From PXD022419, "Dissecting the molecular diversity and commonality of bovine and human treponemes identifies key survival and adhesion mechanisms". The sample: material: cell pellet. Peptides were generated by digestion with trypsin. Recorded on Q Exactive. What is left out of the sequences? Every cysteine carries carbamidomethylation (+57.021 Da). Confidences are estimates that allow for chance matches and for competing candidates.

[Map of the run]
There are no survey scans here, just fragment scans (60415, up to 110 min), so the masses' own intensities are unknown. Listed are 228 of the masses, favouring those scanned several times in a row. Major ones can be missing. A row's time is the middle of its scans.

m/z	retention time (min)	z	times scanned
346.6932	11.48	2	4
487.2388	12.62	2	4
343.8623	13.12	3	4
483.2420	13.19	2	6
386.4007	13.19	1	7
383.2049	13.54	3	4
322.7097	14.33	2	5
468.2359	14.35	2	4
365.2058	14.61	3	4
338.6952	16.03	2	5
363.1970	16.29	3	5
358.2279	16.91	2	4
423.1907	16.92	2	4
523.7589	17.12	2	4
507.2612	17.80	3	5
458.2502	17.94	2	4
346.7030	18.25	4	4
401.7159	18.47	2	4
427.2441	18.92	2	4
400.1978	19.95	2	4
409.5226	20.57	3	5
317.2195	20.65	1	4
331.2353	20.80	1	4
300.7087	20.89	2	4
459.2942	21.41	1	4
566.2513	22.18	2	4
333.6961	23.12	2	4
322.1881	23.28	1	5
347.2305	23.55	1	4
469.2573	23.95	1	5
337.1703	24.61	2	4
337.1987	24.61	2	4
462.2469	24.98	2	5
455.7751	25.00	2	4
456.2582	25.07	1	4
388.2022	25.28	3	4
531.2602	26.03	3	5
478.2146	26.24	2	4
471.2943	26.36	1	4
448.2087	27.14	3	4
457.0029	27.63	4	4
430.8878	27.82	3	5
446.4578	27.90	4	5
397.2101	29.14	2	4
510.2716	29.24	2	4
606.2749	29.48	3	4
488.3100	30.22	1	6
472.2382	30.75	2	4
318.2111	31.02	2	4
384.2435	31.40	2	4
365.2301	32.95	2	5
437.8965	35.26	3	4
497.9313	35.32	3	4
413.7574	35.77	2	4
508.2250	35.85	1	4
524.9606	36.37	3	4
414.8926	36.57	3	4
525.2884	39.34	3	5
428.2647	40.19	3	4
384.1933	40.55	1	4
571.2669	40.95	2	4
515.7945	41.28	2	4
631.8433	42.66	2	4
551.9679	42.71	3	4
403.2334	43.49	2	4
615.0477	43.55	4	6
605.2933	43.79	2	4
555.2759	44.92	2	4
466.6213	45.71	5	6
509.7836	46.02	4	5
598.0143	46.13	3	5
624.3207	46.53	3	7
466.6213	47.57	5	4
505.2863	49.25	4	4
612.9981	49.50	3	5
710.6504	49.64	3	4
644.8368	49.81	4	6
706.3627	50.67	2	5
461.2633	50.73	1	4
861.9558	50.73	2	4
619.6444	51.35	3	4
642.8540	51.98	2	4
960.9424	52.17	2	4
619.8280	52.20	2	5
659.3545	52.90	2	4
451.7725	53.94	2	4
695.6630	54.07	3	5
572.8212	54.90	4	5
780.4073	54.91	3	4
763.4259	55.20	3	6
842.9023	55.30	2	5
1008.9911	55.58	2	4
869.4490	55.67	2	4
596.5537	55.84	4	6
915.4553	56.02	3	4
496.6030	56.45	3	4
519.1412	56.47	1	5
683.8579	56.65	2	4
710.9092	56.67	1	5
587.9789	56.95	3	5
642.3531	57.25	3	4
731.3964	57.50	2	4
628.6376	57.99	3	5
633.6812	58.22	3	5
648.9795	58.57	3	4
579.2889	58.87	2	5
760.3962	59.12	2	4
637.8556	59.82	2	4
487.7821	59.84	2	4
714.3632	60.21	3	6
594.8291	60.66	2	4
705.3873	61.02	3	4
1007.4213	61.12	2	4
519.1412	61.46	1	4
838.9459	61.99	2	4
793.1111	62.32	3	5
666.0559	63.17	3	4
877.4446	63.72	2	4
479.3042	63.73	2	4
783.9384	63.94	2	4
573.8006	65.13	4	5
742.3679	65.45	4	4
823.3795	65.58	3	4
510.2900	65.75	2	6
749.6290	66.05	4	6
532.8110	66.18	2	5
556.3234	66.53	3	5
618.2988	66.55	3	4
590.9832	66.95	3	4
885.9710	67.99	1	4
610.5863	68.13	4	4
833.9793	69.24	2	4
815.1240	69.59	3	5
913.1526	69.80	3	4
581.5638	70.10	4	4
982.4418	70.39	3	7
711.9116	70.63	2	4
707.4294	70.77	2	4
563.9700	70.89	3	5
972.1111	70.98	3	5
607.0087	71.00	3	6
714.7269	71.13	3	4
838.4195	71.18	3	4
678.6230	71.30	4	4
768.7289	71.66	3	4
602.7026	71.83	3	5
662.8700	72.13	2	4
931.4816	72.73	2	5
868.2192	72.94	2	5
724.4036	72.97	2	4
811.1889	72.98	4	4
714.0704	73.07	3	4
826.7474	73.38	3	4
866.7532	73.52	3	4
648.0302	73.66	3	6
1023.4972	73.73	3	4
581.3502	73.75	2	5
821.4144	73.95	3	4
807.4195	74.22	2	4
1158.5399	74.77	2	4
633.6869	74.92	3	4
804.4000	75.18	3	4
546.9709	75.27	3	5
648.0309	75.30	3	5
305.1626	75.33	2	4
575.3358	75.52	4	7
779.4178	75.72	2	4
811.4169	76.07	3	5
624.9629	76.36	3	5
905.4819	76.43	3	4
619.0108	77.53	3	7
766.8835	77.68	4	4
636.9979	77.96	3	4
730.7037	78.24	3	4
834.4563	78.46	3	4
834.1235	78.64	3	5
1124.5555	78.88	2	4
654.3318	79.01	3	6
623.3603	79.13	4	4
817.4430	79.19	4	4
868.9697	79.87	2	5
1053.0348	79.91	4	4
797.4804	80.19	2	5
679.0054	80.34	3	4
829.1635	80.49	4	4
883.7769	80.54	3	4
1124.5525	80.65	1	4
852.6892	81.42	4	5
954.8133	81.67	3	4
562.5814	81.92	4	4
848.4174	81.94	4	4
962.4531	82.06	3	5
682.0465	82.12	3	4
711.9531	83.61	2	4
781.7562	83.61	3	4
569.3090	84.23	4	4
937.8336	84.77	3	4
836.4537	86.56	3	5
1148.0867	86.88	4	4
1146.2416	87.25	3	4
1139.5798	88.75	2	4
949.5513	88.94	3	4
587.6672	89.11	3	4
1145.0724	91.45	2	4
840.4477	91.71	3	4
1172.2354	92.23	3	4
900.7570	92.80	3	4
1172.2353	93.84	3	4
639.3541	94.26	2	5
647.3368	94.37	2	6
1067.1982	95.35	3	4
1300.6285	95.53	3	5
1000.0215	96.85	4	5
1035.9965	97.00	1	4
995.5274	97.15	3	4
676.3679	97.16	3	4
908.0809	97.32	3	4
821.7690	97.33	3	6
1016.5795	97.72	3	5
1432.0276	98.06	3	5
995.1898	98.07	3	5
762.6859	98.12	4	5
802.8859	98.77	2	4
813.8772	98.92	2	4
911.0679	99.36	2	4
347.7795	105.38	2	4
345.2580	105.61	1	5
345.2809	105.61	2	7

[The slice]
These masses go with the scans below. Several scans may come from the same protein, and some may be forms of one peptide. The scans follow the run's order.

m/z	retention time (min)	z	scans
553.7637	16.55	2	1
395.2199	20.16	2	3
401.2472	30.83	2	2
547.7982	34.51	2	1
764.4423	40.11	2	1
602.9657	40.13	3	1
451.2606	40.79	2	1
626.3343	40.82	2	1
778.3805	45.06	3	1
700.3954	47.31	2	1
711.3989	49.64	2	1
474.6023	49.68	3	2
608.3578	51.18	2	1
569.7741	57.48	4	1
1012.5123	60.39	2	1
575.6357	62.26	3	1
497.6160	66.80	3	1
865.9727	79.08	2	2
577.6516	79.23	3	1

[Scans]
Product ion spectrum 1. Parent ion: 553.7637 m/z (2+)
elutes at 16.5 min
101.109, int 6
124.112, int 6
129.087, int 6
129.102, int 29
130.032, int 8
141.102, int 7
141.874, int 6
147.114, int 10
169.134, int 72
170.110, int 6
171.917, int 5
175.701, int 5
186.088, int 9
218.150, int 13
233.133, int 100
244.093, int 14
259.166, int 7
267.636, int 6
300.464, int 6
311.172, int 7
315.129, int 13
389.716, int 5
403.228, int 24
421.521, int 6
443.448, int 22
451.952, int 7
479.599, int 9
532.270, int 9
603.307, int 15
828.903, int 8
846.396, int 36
Proposed sequence: M(ox)INEAEGQAK, probability 99%
Annotated peaks:
147.11: y(1) +K
218.15: y(2) +A
403.23: y(4) +GQ
532.27: y(5) +E
603.31: y(6) +A
846.40: y(8) +NE
129.10: y(1)-H2O
311.17: b(3)-CH4SO
233.13: a(2)
186.09: internal GQ
244.09: internal NE
315.13: internal NEA

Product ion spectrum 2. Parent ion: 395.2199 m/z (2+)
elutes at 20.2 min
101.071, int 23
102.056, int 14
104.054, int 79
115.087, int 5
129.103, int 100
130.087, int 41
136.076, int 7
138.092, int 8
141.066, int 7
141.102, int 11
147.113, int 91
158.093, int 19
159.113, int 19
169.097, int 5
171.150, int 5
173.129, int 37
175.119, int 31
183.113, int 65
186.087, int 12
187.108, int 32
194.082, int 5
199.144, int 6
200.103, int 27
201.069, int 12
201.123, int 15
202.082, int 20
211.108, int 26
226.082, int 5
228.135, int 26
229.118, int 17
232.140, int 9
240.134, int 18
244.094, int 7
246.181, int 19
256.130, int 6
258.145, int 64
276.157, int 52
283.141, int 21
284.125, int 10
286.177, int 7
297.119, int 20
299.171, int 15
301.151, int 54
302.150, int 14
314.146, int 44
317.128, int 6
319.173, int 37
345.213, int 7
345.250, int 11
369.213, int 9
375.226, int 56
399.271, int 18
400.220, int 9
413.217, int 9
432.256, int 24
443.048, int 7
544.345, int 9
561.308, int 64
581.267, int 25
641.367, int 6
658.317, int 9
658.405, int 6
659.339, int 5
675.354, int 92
Proposed sequence: INEISGR with an M+1 precursor, probability 90%; alternatively MNAQVVK, probability 5%
Annotated peaks, taking the likeliest candidate:
175.12: y(1) +R
232.14: y(2) +G
319.17: y(3) +S
432.26: y(4) +I
561.31: y(5) +E
675.35: y(6) +N
228.14: b(2) +IN
158.09: y(1)-NH3
302.15: y(3)-NH3
658.32: y(6)-NH3
211.11: b(2)-NH3
240.13: internal ISG-H2O
258.15: internal ISG
102.06: imm. E

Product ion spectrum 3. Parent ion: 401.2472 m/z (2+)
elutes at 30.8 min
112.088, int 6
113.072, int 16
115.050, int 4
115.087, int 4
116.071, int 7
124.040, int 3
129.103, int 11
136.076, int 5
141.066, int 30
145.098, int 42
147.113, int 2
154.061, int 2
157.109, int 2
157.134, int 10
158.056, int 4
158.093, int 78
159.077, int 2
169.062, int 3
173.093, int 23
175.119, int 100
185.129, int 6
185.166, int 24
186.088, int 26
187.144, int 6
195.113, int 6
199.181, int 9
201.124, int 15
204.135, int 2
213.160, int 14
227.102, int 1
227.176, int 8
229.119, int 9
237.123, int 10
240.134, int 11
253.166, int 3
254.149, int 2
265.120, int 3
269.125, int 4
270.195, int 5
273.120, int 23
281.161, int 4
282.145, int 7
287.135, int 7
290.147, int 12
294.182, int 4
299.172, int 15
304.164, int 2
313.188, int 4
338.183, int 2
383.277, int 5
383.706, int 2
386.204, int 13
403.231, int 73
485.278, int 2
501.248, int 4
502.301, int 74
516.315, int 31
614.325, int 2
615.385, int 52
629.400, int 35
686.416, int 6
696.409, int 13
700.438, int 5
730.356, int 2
Proposed sequence: TALIVER, probability 99%
Annotated peaks:
175.12: y(1) +R
304.16: y(2) +E
403.23: y(3) +V
516.32: y(4) +I
629.40: y(5) +L
700.44: y(6) +A
173.09: b(2) +TA
157.11: y(1)-H2O
158.09: y(1)-NH3
287.14: y(2)-NH3
386.20: y(3)-NH3
145.10: a(2)
157.13: internal AL-CO
185.13: internal AL
185.17: internal IV-CO
199.18: internal LI-CO
201.12: internal VE-CO
213.16: internal IV
227.18: internal LI
229.12: internal VE
112.09: imm. R-NH3

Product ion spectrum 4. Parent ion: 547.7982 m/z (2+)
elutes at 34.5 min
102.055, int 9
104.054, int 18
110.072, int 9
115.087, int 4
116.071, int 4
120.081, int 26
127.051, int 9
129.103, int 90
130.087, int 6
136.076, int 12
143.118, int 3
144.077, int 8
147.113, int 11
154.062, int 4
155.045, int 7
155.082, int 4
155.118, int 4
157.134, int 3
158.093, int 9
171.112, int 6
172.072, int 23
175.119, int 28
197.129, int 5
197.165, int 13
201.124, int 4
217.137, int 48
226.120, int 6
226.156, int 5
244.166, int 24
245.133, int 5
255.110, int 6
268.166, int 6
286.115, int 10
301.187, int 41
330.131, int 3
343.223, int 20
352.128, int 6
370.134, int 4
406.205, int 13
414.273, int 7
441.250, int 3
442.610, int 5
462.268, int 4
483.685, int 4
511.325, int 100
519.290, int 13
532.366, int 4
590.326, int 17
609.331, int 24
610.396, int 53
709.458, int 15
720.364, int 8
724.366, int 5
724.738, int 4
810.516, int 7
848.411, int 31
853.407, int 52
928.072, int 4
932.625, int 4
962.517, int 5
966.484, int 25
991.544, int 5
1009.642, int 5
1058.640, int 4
Proposed sequence: KIEDFSSIR, probability 99%
Annotated peaks:
175.12: y(1) +R
462.27: y(4) +SSI
609.33: y(5) +F
724.37: y(6) +D
853.41: y(7) +E
966.48: y(8) +I
720.36: b(6)
158.09: y(1)-NH3
102.06: imm. E
120.08: imm. F
Likely co-fragmented peptide: NGNTVVPLGPK/2 at m/z 548.31, with y(1) 147.11, b(2) 172.07, y(2) 244.17, b(3) 286.12, y(3) 301.19, y(4) 414.27, y(5) 511.33, y(6) 610.40, y(7) 709.46, y(8) 810.52

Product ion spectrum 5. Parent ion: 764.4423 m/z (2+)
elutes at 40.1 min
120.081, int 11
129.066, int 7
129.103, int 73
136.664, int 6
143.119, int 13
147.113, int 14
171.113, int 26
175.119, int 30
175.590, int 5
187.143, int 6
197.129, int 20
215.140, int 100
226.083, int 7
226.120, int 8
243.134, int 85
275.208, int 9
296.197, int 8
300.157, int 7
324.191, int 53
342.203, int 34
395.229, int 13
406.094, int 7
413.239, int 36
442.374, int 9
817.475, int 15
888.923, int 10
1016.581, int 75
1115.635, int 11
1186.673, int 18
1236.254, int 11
Proposed sequence: EIVAVAQATAEGIKK, probability 99%
Annotated peaks:
147.11: y(1) +K
275.21: y(2) +K
817.48: y(8)
1016.58: y(10) +AQ
1115.64: y(11) +V
1186.67: y(12) +A
243.13: b(2) +EI
342.20: b(3) +V
413.24: b(4) +A
129.10: y(1)-H2O
324.19: b(3)-H2O
395.23: b(4)-H2O
215.14: a(2)
143.12: internal VA-CO
171.11: internal VA
300.16: internal EGI

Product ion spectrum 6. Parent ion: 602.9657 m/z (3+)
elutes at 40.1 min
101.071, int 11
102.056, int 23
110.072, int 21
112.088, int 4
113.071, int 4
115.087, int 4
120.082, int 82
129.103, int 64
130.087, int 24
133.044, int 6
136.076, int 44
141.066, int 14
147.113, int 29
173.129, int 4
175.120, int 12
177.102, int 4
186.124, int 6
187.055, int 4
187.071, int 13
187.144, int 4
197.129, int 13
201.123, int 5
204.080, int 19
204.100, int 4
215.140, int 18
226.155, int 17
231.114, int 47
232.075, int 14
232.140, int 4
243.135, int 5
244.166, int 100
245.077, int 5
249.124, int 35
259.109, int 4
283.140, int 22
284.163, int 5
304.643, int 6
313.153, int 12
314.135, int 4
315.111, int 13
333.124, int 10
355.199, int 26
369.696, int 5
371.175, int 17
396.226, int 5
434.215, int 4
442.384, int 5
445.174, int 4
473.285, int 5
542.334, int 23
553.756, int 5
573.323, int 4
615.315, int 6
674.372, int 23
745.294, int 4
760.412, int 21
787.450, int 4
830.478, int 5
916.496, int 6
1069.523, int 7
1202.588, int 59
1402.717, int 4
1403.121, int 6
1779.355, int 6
Proposed sequence: EFADENGKEITSIEPK, probability 90%
Annotated peaks:
147.11: y(1) +K
244.17: y(2) +P
573.32: y(5) +SIE
674.37: y(6) +T
787.45: y(7) +I
916.50: y(8) +E
129.10: y(1)-H2O
130.09: y(1)-NH3
226.16: y(2)-H2O
355.20: y(3)-H2O
259.11: b(2)-H2O
445.17: b(4)-H2O
102.06: a(1)
249.12: a(2)
120.08: imm. F

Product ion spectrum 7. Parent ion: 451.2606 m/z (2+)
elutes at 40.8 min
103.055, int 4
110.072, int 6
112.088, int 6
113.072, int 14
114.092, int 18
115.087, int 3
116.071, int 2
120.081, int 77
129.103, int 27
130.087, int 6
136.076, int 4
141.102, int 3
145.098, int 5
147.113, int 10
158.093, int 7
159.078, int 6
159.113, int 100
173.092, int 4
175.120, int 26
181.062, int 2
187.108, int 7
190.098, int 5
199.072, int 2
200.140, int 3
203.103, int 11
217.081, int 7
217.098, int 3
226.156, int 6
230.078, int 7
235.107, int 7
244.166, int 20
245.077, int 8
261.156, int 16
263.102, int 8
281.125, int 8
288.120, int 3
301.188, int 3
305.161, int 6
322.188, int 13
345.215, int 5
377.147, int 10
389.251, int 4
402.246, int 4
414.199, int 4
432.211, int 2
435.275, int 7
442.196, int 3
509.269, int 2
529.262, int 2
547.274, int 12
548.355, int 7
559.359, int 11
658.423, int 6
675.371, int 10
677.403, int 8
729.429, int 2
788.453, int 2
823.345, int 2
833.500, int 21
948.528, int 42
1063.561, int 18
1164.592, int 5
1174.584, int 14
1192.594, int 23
Proposed sequence: TADVLGIGR, probability 90%
Annotated peaks:
175.12: y(1) +R
402.25: y(4) +GIG
729.43: y(7) +DVL
173.09: b(2) +TA
288.12: b(3) +D
158.09: y(1)-NH3
145.10: a(2)
112.09: imm. R-NH3
Likely co-fragmented peptide: GTEDDRELIFR/3 at m/z 450.90, with b(2) 159.08, y(2) 322.19, y(3) 435.28, y(4) 548.36, y(5) 677.40, y(6) 833.50, y(7) 948.53, y(8) 1063.56, y(9) 1192.59

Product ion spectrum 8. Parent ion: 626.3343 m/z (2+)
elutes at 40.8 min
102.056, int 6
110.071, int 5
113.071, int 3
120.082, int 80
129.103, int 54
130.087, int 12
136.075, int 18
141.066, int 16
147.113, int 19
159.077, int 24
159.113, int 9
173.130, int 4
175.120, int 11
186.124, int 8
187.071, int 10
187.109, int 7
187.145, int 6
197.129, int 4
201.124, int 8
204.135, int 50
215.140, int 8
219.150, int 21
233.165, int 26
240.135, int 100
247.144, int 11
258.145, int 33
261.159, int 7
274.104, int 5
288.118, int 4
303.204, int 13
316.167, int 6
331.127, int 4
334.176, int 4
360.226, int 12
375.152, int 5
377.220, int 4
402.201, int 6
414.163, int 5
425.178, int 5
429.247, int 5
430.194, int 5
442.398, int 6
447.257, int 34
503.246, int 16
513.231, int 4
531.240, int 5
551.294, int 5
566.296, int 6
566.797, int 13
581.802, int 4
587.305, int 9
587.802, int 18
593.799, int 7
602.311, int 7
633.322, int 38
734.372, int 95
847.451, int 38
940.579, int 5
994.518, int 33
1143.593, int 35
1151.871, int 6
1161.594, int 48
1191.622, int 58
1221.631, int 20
Proposed sequence: ASVFITGESGVGK, probability 99%
Annotated peaks:
147.11: y(1) +K
204.14: y(2) +G
303.20: y(3) +V
360.23: y(4) +G
447.26: y(5) +S
633.32: y(7) +GE
734.37: y(8) +T
847.45: y(9) +I
994.52: y(10) +F
159.08: b(2) +AS
258.15: b(3) +V
129.10: y(1)-H2O
130.09: y(1)-NH3
186.12: y(2)-H2O
187.11: y(2)-NH3
429.25: y(5)-H2O
141.07: b(2)-H2O
240.14: b(3)-H2O
187.07: internal GE
187.15: internal IT-CO
197.13: internal IT-H2O
215.14: internal IT
219.15: internal VF-CO
233.17: internal FI-CO
247.14: internal VF
261.16: internal FI
274.10: internal GES
288.12: internal TGE
316.17: internal SVF-H2O
331.13: internal GESG
334.18: internal SVF
375.15: internal TGES
102.06: imm. E
120.08: imm. F

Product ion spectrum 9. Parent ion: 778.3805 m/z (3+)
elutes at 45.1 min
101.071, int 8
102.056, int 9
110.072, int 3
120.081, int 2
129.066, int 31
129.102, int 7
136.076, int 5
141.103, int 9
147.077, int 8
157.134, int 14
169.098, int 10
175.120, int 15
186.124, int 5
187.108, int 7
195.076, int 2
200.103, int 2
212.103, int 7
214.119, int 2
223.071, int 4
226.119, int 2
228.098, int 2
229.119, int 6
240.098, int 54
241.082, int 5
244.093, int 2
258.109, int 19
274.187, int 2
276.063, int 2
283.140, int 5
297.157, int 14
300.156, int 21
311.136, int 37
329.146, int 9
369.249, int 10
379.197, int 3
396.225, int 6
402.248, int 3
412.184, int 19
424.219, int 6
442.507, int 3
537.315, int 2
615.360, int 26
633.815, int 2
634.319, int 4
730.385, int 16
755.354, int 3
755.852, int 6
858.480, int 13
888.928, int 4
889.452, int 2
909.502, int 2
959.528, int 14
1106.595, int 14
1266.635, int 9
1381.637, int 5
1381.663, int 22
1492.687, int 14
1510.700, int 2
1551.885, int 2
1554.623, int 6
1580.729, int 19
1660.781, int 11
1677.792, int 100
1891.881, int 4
Proposed sequence: EQAIDVPAQDCFTKDNVQVR, probability 99%
Annotated peaks:
175.12: y(1) +R
274.19: y(2) +V
402.25: y(3) +Q
615.36: y(5) +NV
730.39: y(6) +D
858.48: y(7) +K
959.53: y(8) +T
1106.60: y(9) +F
1266.64: y(10) +C
633.82: y(10) 2+
1381.66: y(11) +D
755.35: y(12) 2+ +Q
1580.73: y(13) +A
1677.79: y(14) +P
888.93: y(15) 2+ +V
1891.88: y(16) +D
258.11: b(2) +EQ
329.15: b(3) +A
1492.69: y(12)-NH3
1660.78: y(14)-NH3
240.10: b(2)-H2O
241.08: b(2)-NH3
311.14: b(3)-H2O
424.22: b(4)-H2O
102.06: a(1)
141.10: internal PA-CO
169.10: internal PA
186.12: internal NV-CO
200.10: internal QA
214.12: internal NV
229.12: internal ID
244.09: internal QD
276.06: internal DC
297.16: internal PAQ
300.16: internal AID
396.23: internal VPAQ
412.18: internal PAQD
101.07: imm. Q
120.08: imm. F

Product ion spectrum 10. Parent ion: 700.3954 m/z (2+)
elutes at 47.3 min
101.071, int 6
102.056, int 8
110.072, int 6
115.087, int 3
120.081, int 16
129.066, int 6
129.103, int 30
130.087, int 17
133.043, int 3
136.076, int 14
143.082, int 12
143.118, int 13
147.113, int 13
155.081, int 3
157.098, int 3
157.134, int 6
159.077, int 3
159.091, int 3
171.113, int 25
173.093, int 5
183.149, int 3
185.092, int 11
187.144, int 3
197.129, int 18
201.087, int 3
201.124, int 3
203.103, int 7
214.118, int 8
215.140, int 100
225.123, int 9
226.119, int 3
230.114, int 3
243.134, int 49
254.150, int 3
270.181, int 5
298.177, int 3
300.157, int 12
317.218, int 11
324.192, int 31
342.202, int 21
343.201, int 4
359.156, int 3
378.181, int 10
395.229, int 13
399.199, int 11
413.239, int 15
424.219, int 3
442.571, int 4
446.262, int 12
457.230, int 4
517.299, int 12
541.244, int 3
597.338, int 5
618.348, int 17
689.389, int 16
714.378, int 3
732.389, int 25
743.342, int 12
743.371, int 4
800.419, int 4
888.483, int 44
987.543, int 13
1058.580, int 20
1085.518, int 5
Compared with scan 5, the neutral mass is about 128.09 Da lighter. Shared peaks include scan 5's b(2), b(3), b(4) and y(1). Moved by the same mass: scan 5's y(8) to 689.39 (y(7) here), y(10) to 888.48 (y(9) here), y(11) to 987.54 (y(10) here), y(12) to 1058.58 (y(11) here).
Proposed sequence: EIVAVAQATAEGIK, probability 99%
Annotated peaks:
147.11: y(1) +K
317.22: y(3) +GI
446.26: y(4) +E
517.30: y(5) +A
618.35: y(6) +T
689.39: y(7) +A
888.48: y(9) +AQ
987.54: y(10) +V
1058.58: y(11) +A
243.13: b(2) +EI
342.20: b(3) +V
413.24: b(4) +A
129.10: y(1)-H2O
130.09: y(1)-NH3
800.42: y(8)-NH3
225.12: b(2)-H2O
324.19: b(3)-H2O
395.23: b(4)-H2O
102.06: a(1)
215.14: a(2)
143.12: internal VA-CO
155.08: internal AT-H2O
171.11: internal VA
173.09: internal AT
201.09: internal AE
270.18: internal VAV
300.16: internal EGI
359.16: internal TAEG
101.07: imm. Q

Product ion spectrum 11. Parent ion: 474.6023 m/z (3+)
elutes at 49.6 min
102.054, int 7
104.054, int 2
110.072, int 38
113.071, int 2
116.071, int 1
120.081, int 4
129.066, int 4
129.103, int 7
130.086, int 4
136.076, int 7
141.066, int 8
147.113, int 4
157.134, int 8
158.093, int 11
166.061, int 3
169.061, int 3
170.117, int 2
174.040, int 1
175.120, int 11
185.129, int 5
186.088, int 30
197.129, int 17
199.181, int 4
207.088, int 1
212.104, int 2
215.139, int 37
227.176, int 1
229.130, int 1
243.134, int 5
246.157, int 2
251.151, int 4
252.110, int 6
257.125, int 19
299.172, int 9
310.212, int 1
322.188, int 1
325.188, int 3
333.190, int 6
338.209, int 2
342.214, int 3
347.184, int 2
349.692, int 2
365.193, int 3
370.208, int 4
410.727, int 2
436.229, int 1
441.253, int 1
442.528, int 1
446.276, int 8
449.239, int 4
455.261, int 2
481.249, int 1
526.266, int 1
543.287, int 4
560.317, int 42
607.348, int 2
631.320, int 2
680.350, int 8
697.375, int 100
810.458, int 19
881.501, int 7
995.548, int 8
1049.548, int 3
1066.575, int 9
Proposed sequence: ELIANAIHNLSAR, probability 99%
Annotated peaks:
175.12: y(1) +R
246.16: y(2) +A
333.19: y(3) +S
446.28: y(4) +L
560.32: y(5) +N
697.38: y(6) +H
810.46: y(7) +I
881.50: y(8) +A
441.25: y(8) 2+
995.55: y(9) +N
1066.58: y(10) +A
243.13: b(2) +EL
158.09: y(1)-NH3
229.13: y(2)-NH3
543.29: y(5)-NH3
680.35: y(6)-NH3
1049.55: y(10)-NH3
338.21: b(3)-H2O
102.05: a(1)
215.14: a(2)
157.13: internal IA-CO
185.13: internal IA
186.09: internal AN
199.18: internal LI-CO
227.18: internal LI
251.15: internal IH
252.11: internal HN
257.13: internal ANA
299.17: internal IAN
322.19: internal AIH
365.19: internal IHN
370.21: internal IANA
436.23: internal NAIH
110.07: imm. H

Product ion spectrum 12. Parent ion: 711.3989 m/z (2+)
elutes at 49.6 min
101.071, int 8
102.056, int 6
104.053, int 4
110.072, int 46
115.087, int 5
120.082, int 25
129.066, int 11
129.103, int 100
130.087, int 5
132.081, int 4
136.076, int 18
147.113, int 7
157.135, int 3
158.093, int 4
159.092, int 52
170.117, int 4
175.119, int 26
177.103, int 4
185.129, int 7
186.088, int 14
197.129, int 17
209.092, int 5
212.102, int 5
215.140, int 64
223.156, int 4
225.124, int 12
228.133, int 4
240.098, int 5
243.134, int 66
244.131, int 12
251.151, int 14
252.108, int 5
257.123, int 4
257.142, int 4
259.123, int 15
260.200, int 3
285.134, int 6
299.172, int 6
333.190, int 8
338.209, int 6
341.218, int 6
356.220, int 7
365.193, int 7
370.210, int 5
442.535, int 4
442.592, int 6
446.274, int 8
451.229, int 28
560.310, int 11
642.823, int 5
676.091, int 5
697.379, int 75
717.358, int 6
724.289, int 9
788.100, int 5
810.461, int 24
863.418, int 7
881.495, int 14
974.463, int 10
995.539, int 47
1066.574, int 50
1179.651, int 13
The same neutral mass as scan 11, in a different charge state and at about the same time. Recurring here: scan 11's y(3), y(4), y(5), y(6), y(7), y(8), y(9) and y(10).
Proposed sequence: ELIANAIHNLSAR, probability 99%
Annotated peaks:
175.12: y(1) +R
333.19: y(3) +SA
446.27: y(4) +L
560.31: y(5) +N
697.38: y(6) +H
810.46: y(7) +I
881.50: y(8) +A
995.54: y(9) +N
1066.57: y(10) +A
1179.65: y(11) +I
243.13: b(2) +EL
356.22: b(3) +I
158.09: y(1)-NH3
225.12: b(2)-H2O
338.21: b(3)-H2O
102.06: a(1)
215.14: a(2)
157.14: internal IA-CO
185.13: internal IA
186.09: internal AN
223.16: internal IH-CO
228.13: internal NL
251.15: internal IH
252.11: internal HN
257.12: internal ANA
299.17: internal IAN
365.19: internal IHN
370.21: internal IANA
110.07: imm. H

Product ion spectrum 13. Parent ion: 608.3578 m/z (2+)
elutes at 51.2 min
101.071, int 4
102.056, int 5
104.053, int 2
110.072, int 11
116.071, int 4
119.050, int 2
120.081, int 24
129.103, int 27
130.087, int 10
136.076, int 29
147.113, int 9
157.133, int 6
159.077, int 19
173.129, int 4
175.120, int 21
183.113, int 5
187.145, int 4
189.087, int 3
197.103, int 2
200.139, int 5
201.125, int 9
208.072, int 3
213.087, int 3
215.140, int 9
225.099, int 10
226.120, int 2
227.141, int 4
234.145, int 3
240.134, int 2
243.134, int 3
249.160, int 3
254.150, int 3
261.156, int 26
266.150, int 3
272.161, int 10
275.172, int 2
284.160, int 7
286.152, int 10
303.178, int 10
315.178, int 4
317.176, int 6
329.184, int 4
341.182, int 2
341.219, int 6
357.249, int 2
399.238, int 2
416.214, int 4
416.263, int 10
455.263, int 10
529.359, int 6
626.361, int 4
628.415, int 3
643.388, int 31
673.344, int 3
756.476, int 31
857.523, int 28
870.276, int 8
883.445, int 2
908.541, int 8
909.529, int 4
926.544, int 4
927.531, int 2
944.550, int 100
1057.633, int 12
Proposed sequence: SAISTLNLIQR, probability 99%
Annotated peaks:
175.12: y(1) +R
303.18: y(2) +Q
416.26: y(3) +I
643.39: y(5) +NL
756.48: y(6) +L
857.52: y(7) +T
944.55: y(8) +S
1057.63: y(9) +I
159.08: b(2) +SA
272.16: b(3) +I
286.15: y(2)-NH3
399.24: y(3)-NH3
626.36: y(5)-NH3
926.54: y(8)-H2O
927.53: y(8)-NH3
254.15: b(3)-H2O
341.18: b(4)-H2O
173.13: internal IS-CO
183.11: internal IS-H2O
187.15: internal TL-CO
189.09: internal ST
201.13: internal IS
215.14: internal TL
329.18: internal TLN
341.22: internal LNL
416.21: internal STLN
101.07: imm. Q

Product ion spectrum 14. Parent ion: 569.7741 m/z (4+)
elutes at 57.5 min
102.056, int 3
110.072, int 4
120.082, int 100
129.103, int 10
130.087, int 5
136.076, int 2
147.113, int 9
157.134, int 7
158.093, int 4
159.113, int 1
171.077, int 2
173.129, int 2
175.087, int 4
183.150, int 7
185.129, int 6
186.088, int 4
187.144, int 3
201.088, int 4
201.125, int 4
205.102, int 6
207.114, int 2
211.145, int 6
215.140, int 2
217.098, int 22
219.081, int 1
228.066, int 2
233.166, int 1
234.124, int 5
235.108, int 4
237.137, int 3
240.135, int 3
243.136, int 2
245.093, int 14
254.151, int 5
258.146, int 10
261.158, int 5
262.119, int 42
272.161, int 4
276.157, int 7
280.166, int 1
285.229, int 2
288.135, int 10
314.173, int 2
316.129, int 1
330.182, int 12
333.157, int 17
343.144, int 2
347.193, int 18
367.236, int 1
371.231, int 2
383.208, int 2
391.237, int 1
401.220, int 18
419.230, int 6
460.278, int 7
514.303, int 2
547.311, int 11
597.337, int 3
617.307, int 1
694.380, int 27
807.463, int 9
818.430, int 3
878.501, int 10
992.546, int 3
Proposed sequence: VHCASFSEGLLESELFGHEK, probability 90%
Annotated peaks:
147.11: y(1) +K
276.16: y(2) +E
207.11: y(3) 2+ +H
617.31: y(5) +FG
237.14: b(2) +VH
129.10: y(1)-H2O
130.09: y(1)-NH3
258.15: y(2)-H2O
102.06: imm. E
110.07: imm. H
120.08: imm. F
Likely co-fragmented peptide: FNAIFSLAEK/2 at m/z 570.31, with b(2) 262.12, b(3) 333.16, y(3) 347.19, y(4) 460.28, y(5) 547.31, y(6) 694.38, y(7) 807.46, y(8) 878.50, y(9) 992.55

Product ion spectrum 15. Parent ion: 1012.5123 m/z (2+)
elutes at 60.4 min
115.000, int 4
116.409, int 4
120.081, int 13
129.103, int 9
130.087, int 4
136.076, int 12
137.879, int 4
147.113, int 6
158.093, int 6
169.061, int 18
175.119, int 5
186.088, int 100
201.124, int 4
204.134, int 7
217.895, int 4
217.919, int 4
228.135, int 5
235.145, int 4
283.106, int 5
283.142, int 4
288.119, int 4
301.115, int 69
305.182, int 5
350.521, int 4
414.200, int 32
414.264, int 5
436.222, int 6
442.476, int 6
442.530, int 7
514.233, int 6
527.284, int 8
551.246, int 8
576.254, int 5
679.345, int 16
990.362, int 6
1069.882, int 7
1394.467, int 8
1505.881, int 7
Proposed sequence: NADIIMTADLSSIKDMTGK, probability 99%
Annotated peaks:
147.11: y(1) +K
204.13: y(2) +G
305.18: y(3) +T
436.22: y(4) +M
551.25: y(5) +D
679.35: y(6) +K
186.09: b(2) +NA
301.12: b(3) +D
414.20: b(4) +I
527.28: b(5) +I
129.10: y(1)-H2O
130.09: y(1)-NH3
169.06: b(2)-NH3
283.11: b(3)-H2O
158.09: a(2)
201.12: internal LS
288.12: internal TAD

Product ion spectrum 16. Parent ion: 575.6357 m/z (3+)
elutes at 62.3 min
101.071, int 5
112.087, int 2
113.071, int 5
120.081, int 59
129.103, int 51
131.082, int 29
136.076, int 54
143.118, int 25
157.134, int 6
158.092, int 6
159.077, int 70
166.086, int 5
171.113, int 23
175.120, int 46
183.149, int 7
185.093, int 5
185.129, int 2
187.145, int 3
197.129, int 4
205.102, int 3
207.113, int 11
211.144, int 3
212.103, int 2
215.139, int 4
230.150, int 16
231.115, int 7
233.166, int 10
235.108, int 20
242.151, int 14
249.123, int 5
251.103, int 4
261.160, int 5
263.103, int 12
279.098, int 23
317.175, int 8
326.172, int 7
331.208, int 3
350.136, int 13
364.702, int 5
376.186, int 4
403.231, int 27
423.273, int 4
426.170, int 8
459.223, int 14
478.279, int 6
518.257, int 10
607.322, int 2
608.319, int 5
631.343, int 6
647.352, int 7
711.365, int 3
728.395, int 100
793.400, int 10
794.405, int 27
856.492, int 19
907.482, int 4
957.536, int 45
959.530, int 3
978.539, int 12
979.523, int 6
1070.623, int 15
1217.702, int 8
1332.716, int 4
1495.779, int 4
Proposed sequence: TGAYDFLTKPLDLDR, probability 99%
Annotated peaks:
175.12: y(1) +R
403.23: y(3) +LD
518.26: y(4) +D
631.34: y(5) +L
728.40: y(6) +P
364.70: y(6) 2+
856.49: y(7) +K
957.54: y(8) +T
1070.62: y(9) +L
1217.70: y(10) +F
1332.72: y(11) +D
1495.78: y(12) +Y
159.08: b(2) +TG
158.09: y(1)-NH3
711.37: y(6)-NH3
212.10: b(3)-H2O
131.08: a(2)
183.15: internal PL-CO
187.15: internal LT-CO
197.13: internal LT-H2O
207.11: internal AY-CO
211.14: internal PL
215.14: internal LT
230.15: internal TK
233.17: internal FL-CO
235.11: internal AY
251.10: internal YD-CO
261.16: internal FL
263.10: internal DF
279.10: internal YD
326.17: internal PLD
350.14: internal AYD
376.19: internal DFL
426.17: internal YDF
112.09: imm. R-NH3
120.08: imm. F
136.08: imm. Y
Likely co-fragmented peptide: AVAIWEFGVR/2 at m/z 574.32, with b(2) 171.11, b(3) 242.15, y(3) 331.21, y(4) 478.28, y(5) 607.32, y(6) 793.40

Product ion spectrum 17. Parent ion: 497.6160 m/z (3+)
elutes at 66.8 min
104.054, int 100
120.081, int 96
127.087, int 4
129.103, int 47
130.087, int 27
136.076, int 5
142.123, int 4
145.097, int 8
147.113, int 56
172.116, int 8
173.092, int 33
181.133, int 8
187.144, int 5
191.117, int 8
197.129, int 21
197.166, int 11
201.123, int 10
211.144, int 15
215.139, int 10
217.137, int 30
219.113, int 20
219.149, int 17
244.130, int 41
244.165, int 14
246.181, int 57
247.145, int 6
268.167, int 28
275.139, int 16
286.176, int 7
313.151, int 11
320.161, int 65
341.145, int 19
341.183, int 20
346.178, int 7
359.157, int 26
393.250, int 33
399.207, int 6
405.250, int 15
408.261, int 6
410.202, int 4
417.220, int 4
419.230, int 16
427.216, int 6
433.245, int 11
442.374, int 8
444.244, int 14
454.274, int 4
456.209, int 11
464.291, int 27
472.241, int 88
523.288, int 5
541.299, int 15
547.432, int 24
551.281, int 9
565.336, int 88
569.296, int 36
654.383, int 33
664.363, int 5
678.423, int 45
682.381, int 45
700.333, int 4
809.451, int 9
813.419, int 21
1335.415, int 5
Proposed sequence: KDDLPLMITAFVK, probability 99%
Annotated peaks:
147.11: y(1) +K
246.18: y(2) +V
393.25: y(3) +F
197.13: y(3) 2+
464.29: y(4) +A
565.34: y(5) +T
678.42: y(6) +I
809.45: y(7) +M
244.13: b(2) +KD
359.16: b(3) +D
472.24: b(4) +L
569.30: b(5) +P
682.38: b(6) +L
813.42: b(7) +M
129.10: y(1)-H2O
130.09: y(1)-NH3
341.15: b(3)-H2O
551.28: b(5)-H2O
664.36: b(6)-H2O
444.24: a(4)
541.30: a(5)
654.38: a(6)
145.10: internal TA-CO
173.09: internal TA
187.14: internal IT-CO
191.12: internal AF-CO
211.14: internal LP
215.14: internal IT
219.11: internal AF
219.15: internal FV-CO
247.15: internal FV
268.17: internal ITA-H2O
286.18: internal ITA
320.16: internal TAF
346.18: internal MIT
417.22: internal MITA
419.23: internal TAFV
433.25: internal ITAF
104.05: imm. M
120.08: imm. F

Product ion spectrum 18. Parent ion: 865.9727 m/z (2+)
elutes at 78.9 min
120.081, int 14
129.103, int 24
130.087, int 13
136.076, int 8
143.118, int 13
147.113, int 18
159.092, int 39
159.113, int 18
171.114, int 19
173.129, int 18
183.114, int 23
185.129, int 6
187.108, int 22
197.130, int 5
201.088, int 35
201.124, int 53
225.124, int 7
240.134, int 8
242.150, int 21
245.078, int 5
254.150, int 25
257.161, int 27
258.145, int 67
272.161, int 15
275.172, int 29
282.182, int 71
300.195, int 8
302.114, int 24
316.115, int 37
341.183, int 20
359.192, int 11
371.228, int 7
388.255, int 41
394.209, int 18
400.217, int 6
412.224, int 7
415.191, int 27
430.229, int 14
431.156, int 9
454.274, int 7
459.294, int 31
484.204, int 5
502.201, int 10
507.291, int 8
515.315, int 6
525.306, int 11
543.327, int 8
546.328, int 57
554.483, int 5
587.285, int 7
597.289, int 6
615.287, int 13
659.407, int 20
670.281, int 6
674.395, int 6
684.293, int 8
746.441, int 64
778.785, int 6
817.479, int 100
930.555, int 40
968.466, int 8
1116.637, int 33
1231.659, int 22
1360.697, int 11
Proposed sequence: LSVAEDWIASLSALQK, probability 99%
Annotated peaks:
147.11: y(1) +K
275.17: y(2) +Q
388.26: y(3) +L
459.29: y(4) +A
546.33: y(5) +S
659.41: y(6) +L
746.44: y(7) +S
817.48: y(8) +A
930.56: y(9) +I
1116.64: y(10) +W
1231.66: y(11) +D
1360.70: y(12) +E
201.12: b(2) +LS
300.20: b(3) +V
371.23: b(4) +A
615.29: b(6) +ED
129.10: y(1)-H2O
130.09: y(1)-NH3
257.16: y(2)-H2O
258.15: y(2)-NH3
183.11: b(2)-H2O
282.18: b(3)-H2O
597.29: b(6)-H2O
173.13: a(2)
143.12: internal VA-CO
159.11: internal SV-CO
171.11: internal VA
185.13: internal IA
187.11: internal SV
201.09: internal AE
242.15: internal LQ
245.08: internal ED
254.15: internal IAS-H2O
272.16: internal IAS
302.11: internal DW
316.12: internal AED
359.19: internal ASLS
400.22: internal SALQ
431.16: internal EDW
159.09: imm. W

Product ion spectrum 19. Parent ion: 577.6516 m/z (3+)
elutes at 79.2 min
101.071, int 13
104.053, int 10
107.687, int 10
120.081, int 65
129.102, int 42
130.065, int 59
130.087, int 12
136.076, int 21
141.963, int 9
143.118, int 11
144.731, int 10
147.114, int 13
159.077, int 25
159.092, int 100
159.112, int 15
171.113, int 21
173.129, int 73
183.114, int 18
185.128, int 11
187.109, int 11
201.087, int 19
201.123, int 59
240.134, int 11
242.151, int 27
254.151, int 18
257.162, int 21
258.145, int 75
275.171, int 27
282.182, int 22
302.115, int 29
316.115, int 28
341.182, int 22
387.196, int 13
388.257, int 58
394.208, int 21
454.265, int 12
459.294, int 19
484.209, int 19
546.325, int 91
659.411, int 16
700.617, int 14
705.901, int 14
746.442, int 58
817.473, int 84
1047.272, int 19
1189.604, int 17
The same neutral mass as scan 18, in a different charge state and at about the same time. The peaks in common include that scan's y(1), y(2), y(3), y(4), y(5), y(6), y(7) and y(8).
Proposed sequence: LSVAEDWIASLSALQK, probability 99%
Annotated peaks:
147.11: y(1) +K
275.17: y(2) +Q
388.26: y(3) +L
459.29: y(4) +A
546.33: y(5) +S
659.41: y(6) +L
746.44: y(7) +S
817.47: y(8) +A
201.12: b(2) +LS
129.10: y(1)-H2O
130.09: y(1)-NH3
257.16: y(2)-H2O
258.15: y(2)-NH3
183.11: b(2)-H2O
282.18: b(3)-H2O
173.13: a(2)
143.12: internal VA-CO
159.08: internal AS
159.11: internal SV-CO
171.11: internal VA
185.13: internal IA
187.11: internal SV
201.09: internal AE
242.15: internal LQ
302.12: internal DW
316.12: internal AED
101.07: imm. Q
159.09: imm. W

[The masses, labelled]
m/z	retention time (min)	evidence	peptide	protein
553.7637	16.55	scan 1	M(ox)INEAEGQAK	Paraslipin (A0A0B7GXI6)
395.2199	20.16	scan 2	INEISGR with an M+1 precursor	thyX
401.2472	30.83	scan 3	TALIVER	Paraslipin (A0A0B7GXI6)
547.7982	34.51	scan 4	KIEDFSSIR	atoC
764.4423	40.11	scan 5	EIVAVAQATAEGIKK	Paraslipin (A0A0B7GXI6)
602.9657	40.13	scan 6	EFADENGKEITSIEPK	atoC
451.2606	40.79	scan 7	TADVLGIGR	atoC
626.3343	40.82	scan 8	ASVFITGESGVGK	atoC
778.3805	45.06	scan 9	EQAIDVPAQDCFTKDNVQVR	Paraslipin (A0A0B7GXI6)
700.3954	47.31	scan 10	EIVAVAQATAEGIK	Paraslipin (A0A0B7GXI6)
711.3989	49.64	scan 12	ELIANAIHNLSAR	atoC
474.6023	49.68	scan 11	ELIANAIHNLSAR	atoC
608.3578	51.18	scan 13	SAISTLNLIQR	DUF6933 domain-containing protein (A0A0B7H094)
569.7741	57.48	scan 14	VHCASFSEGLLESELFGHEK	atoC
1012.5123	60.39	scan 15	NADIIMTADLSSIKDMTGK	Paraslipin (A0A0B7GXI6)
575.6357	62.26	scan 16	TGAYDFLTKPLDLDR	atoC
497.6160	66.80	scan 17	KDDLPLMITAFVK	atoC
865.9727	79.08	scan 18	LSVAEDWIASLSALQK	Paraslipin (A0A0B7GXI6)
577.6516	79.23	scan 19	LSVAEDWIASLSALQK	Paraslipin (A0A0B7GXI6)

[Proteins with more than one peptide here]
- Scans 1, 3, 5, 9, 10, 15, 18 and 19: 7 peptides of Paraslipin (FUT82_15250, A0A0B7GXI6, Treponema phagedenis). These scans cover residues 37-43, 73-92, 228-252 and 268-302 of its 315 residues.
- Scans 4, 6, 7, 8, 11, 12, 14, 16 and 17: 8 peptides of Fused response regulator of ato opeon, in two-component system with AtoS: response regulator sigma54 interaction protein (atoC, A0A0B7GZQ0, Treponema phagedenis). These scans cover residues 95-109, 165-190, 198-217, 318-346, 390-398 and 427-435 of its 456 residues.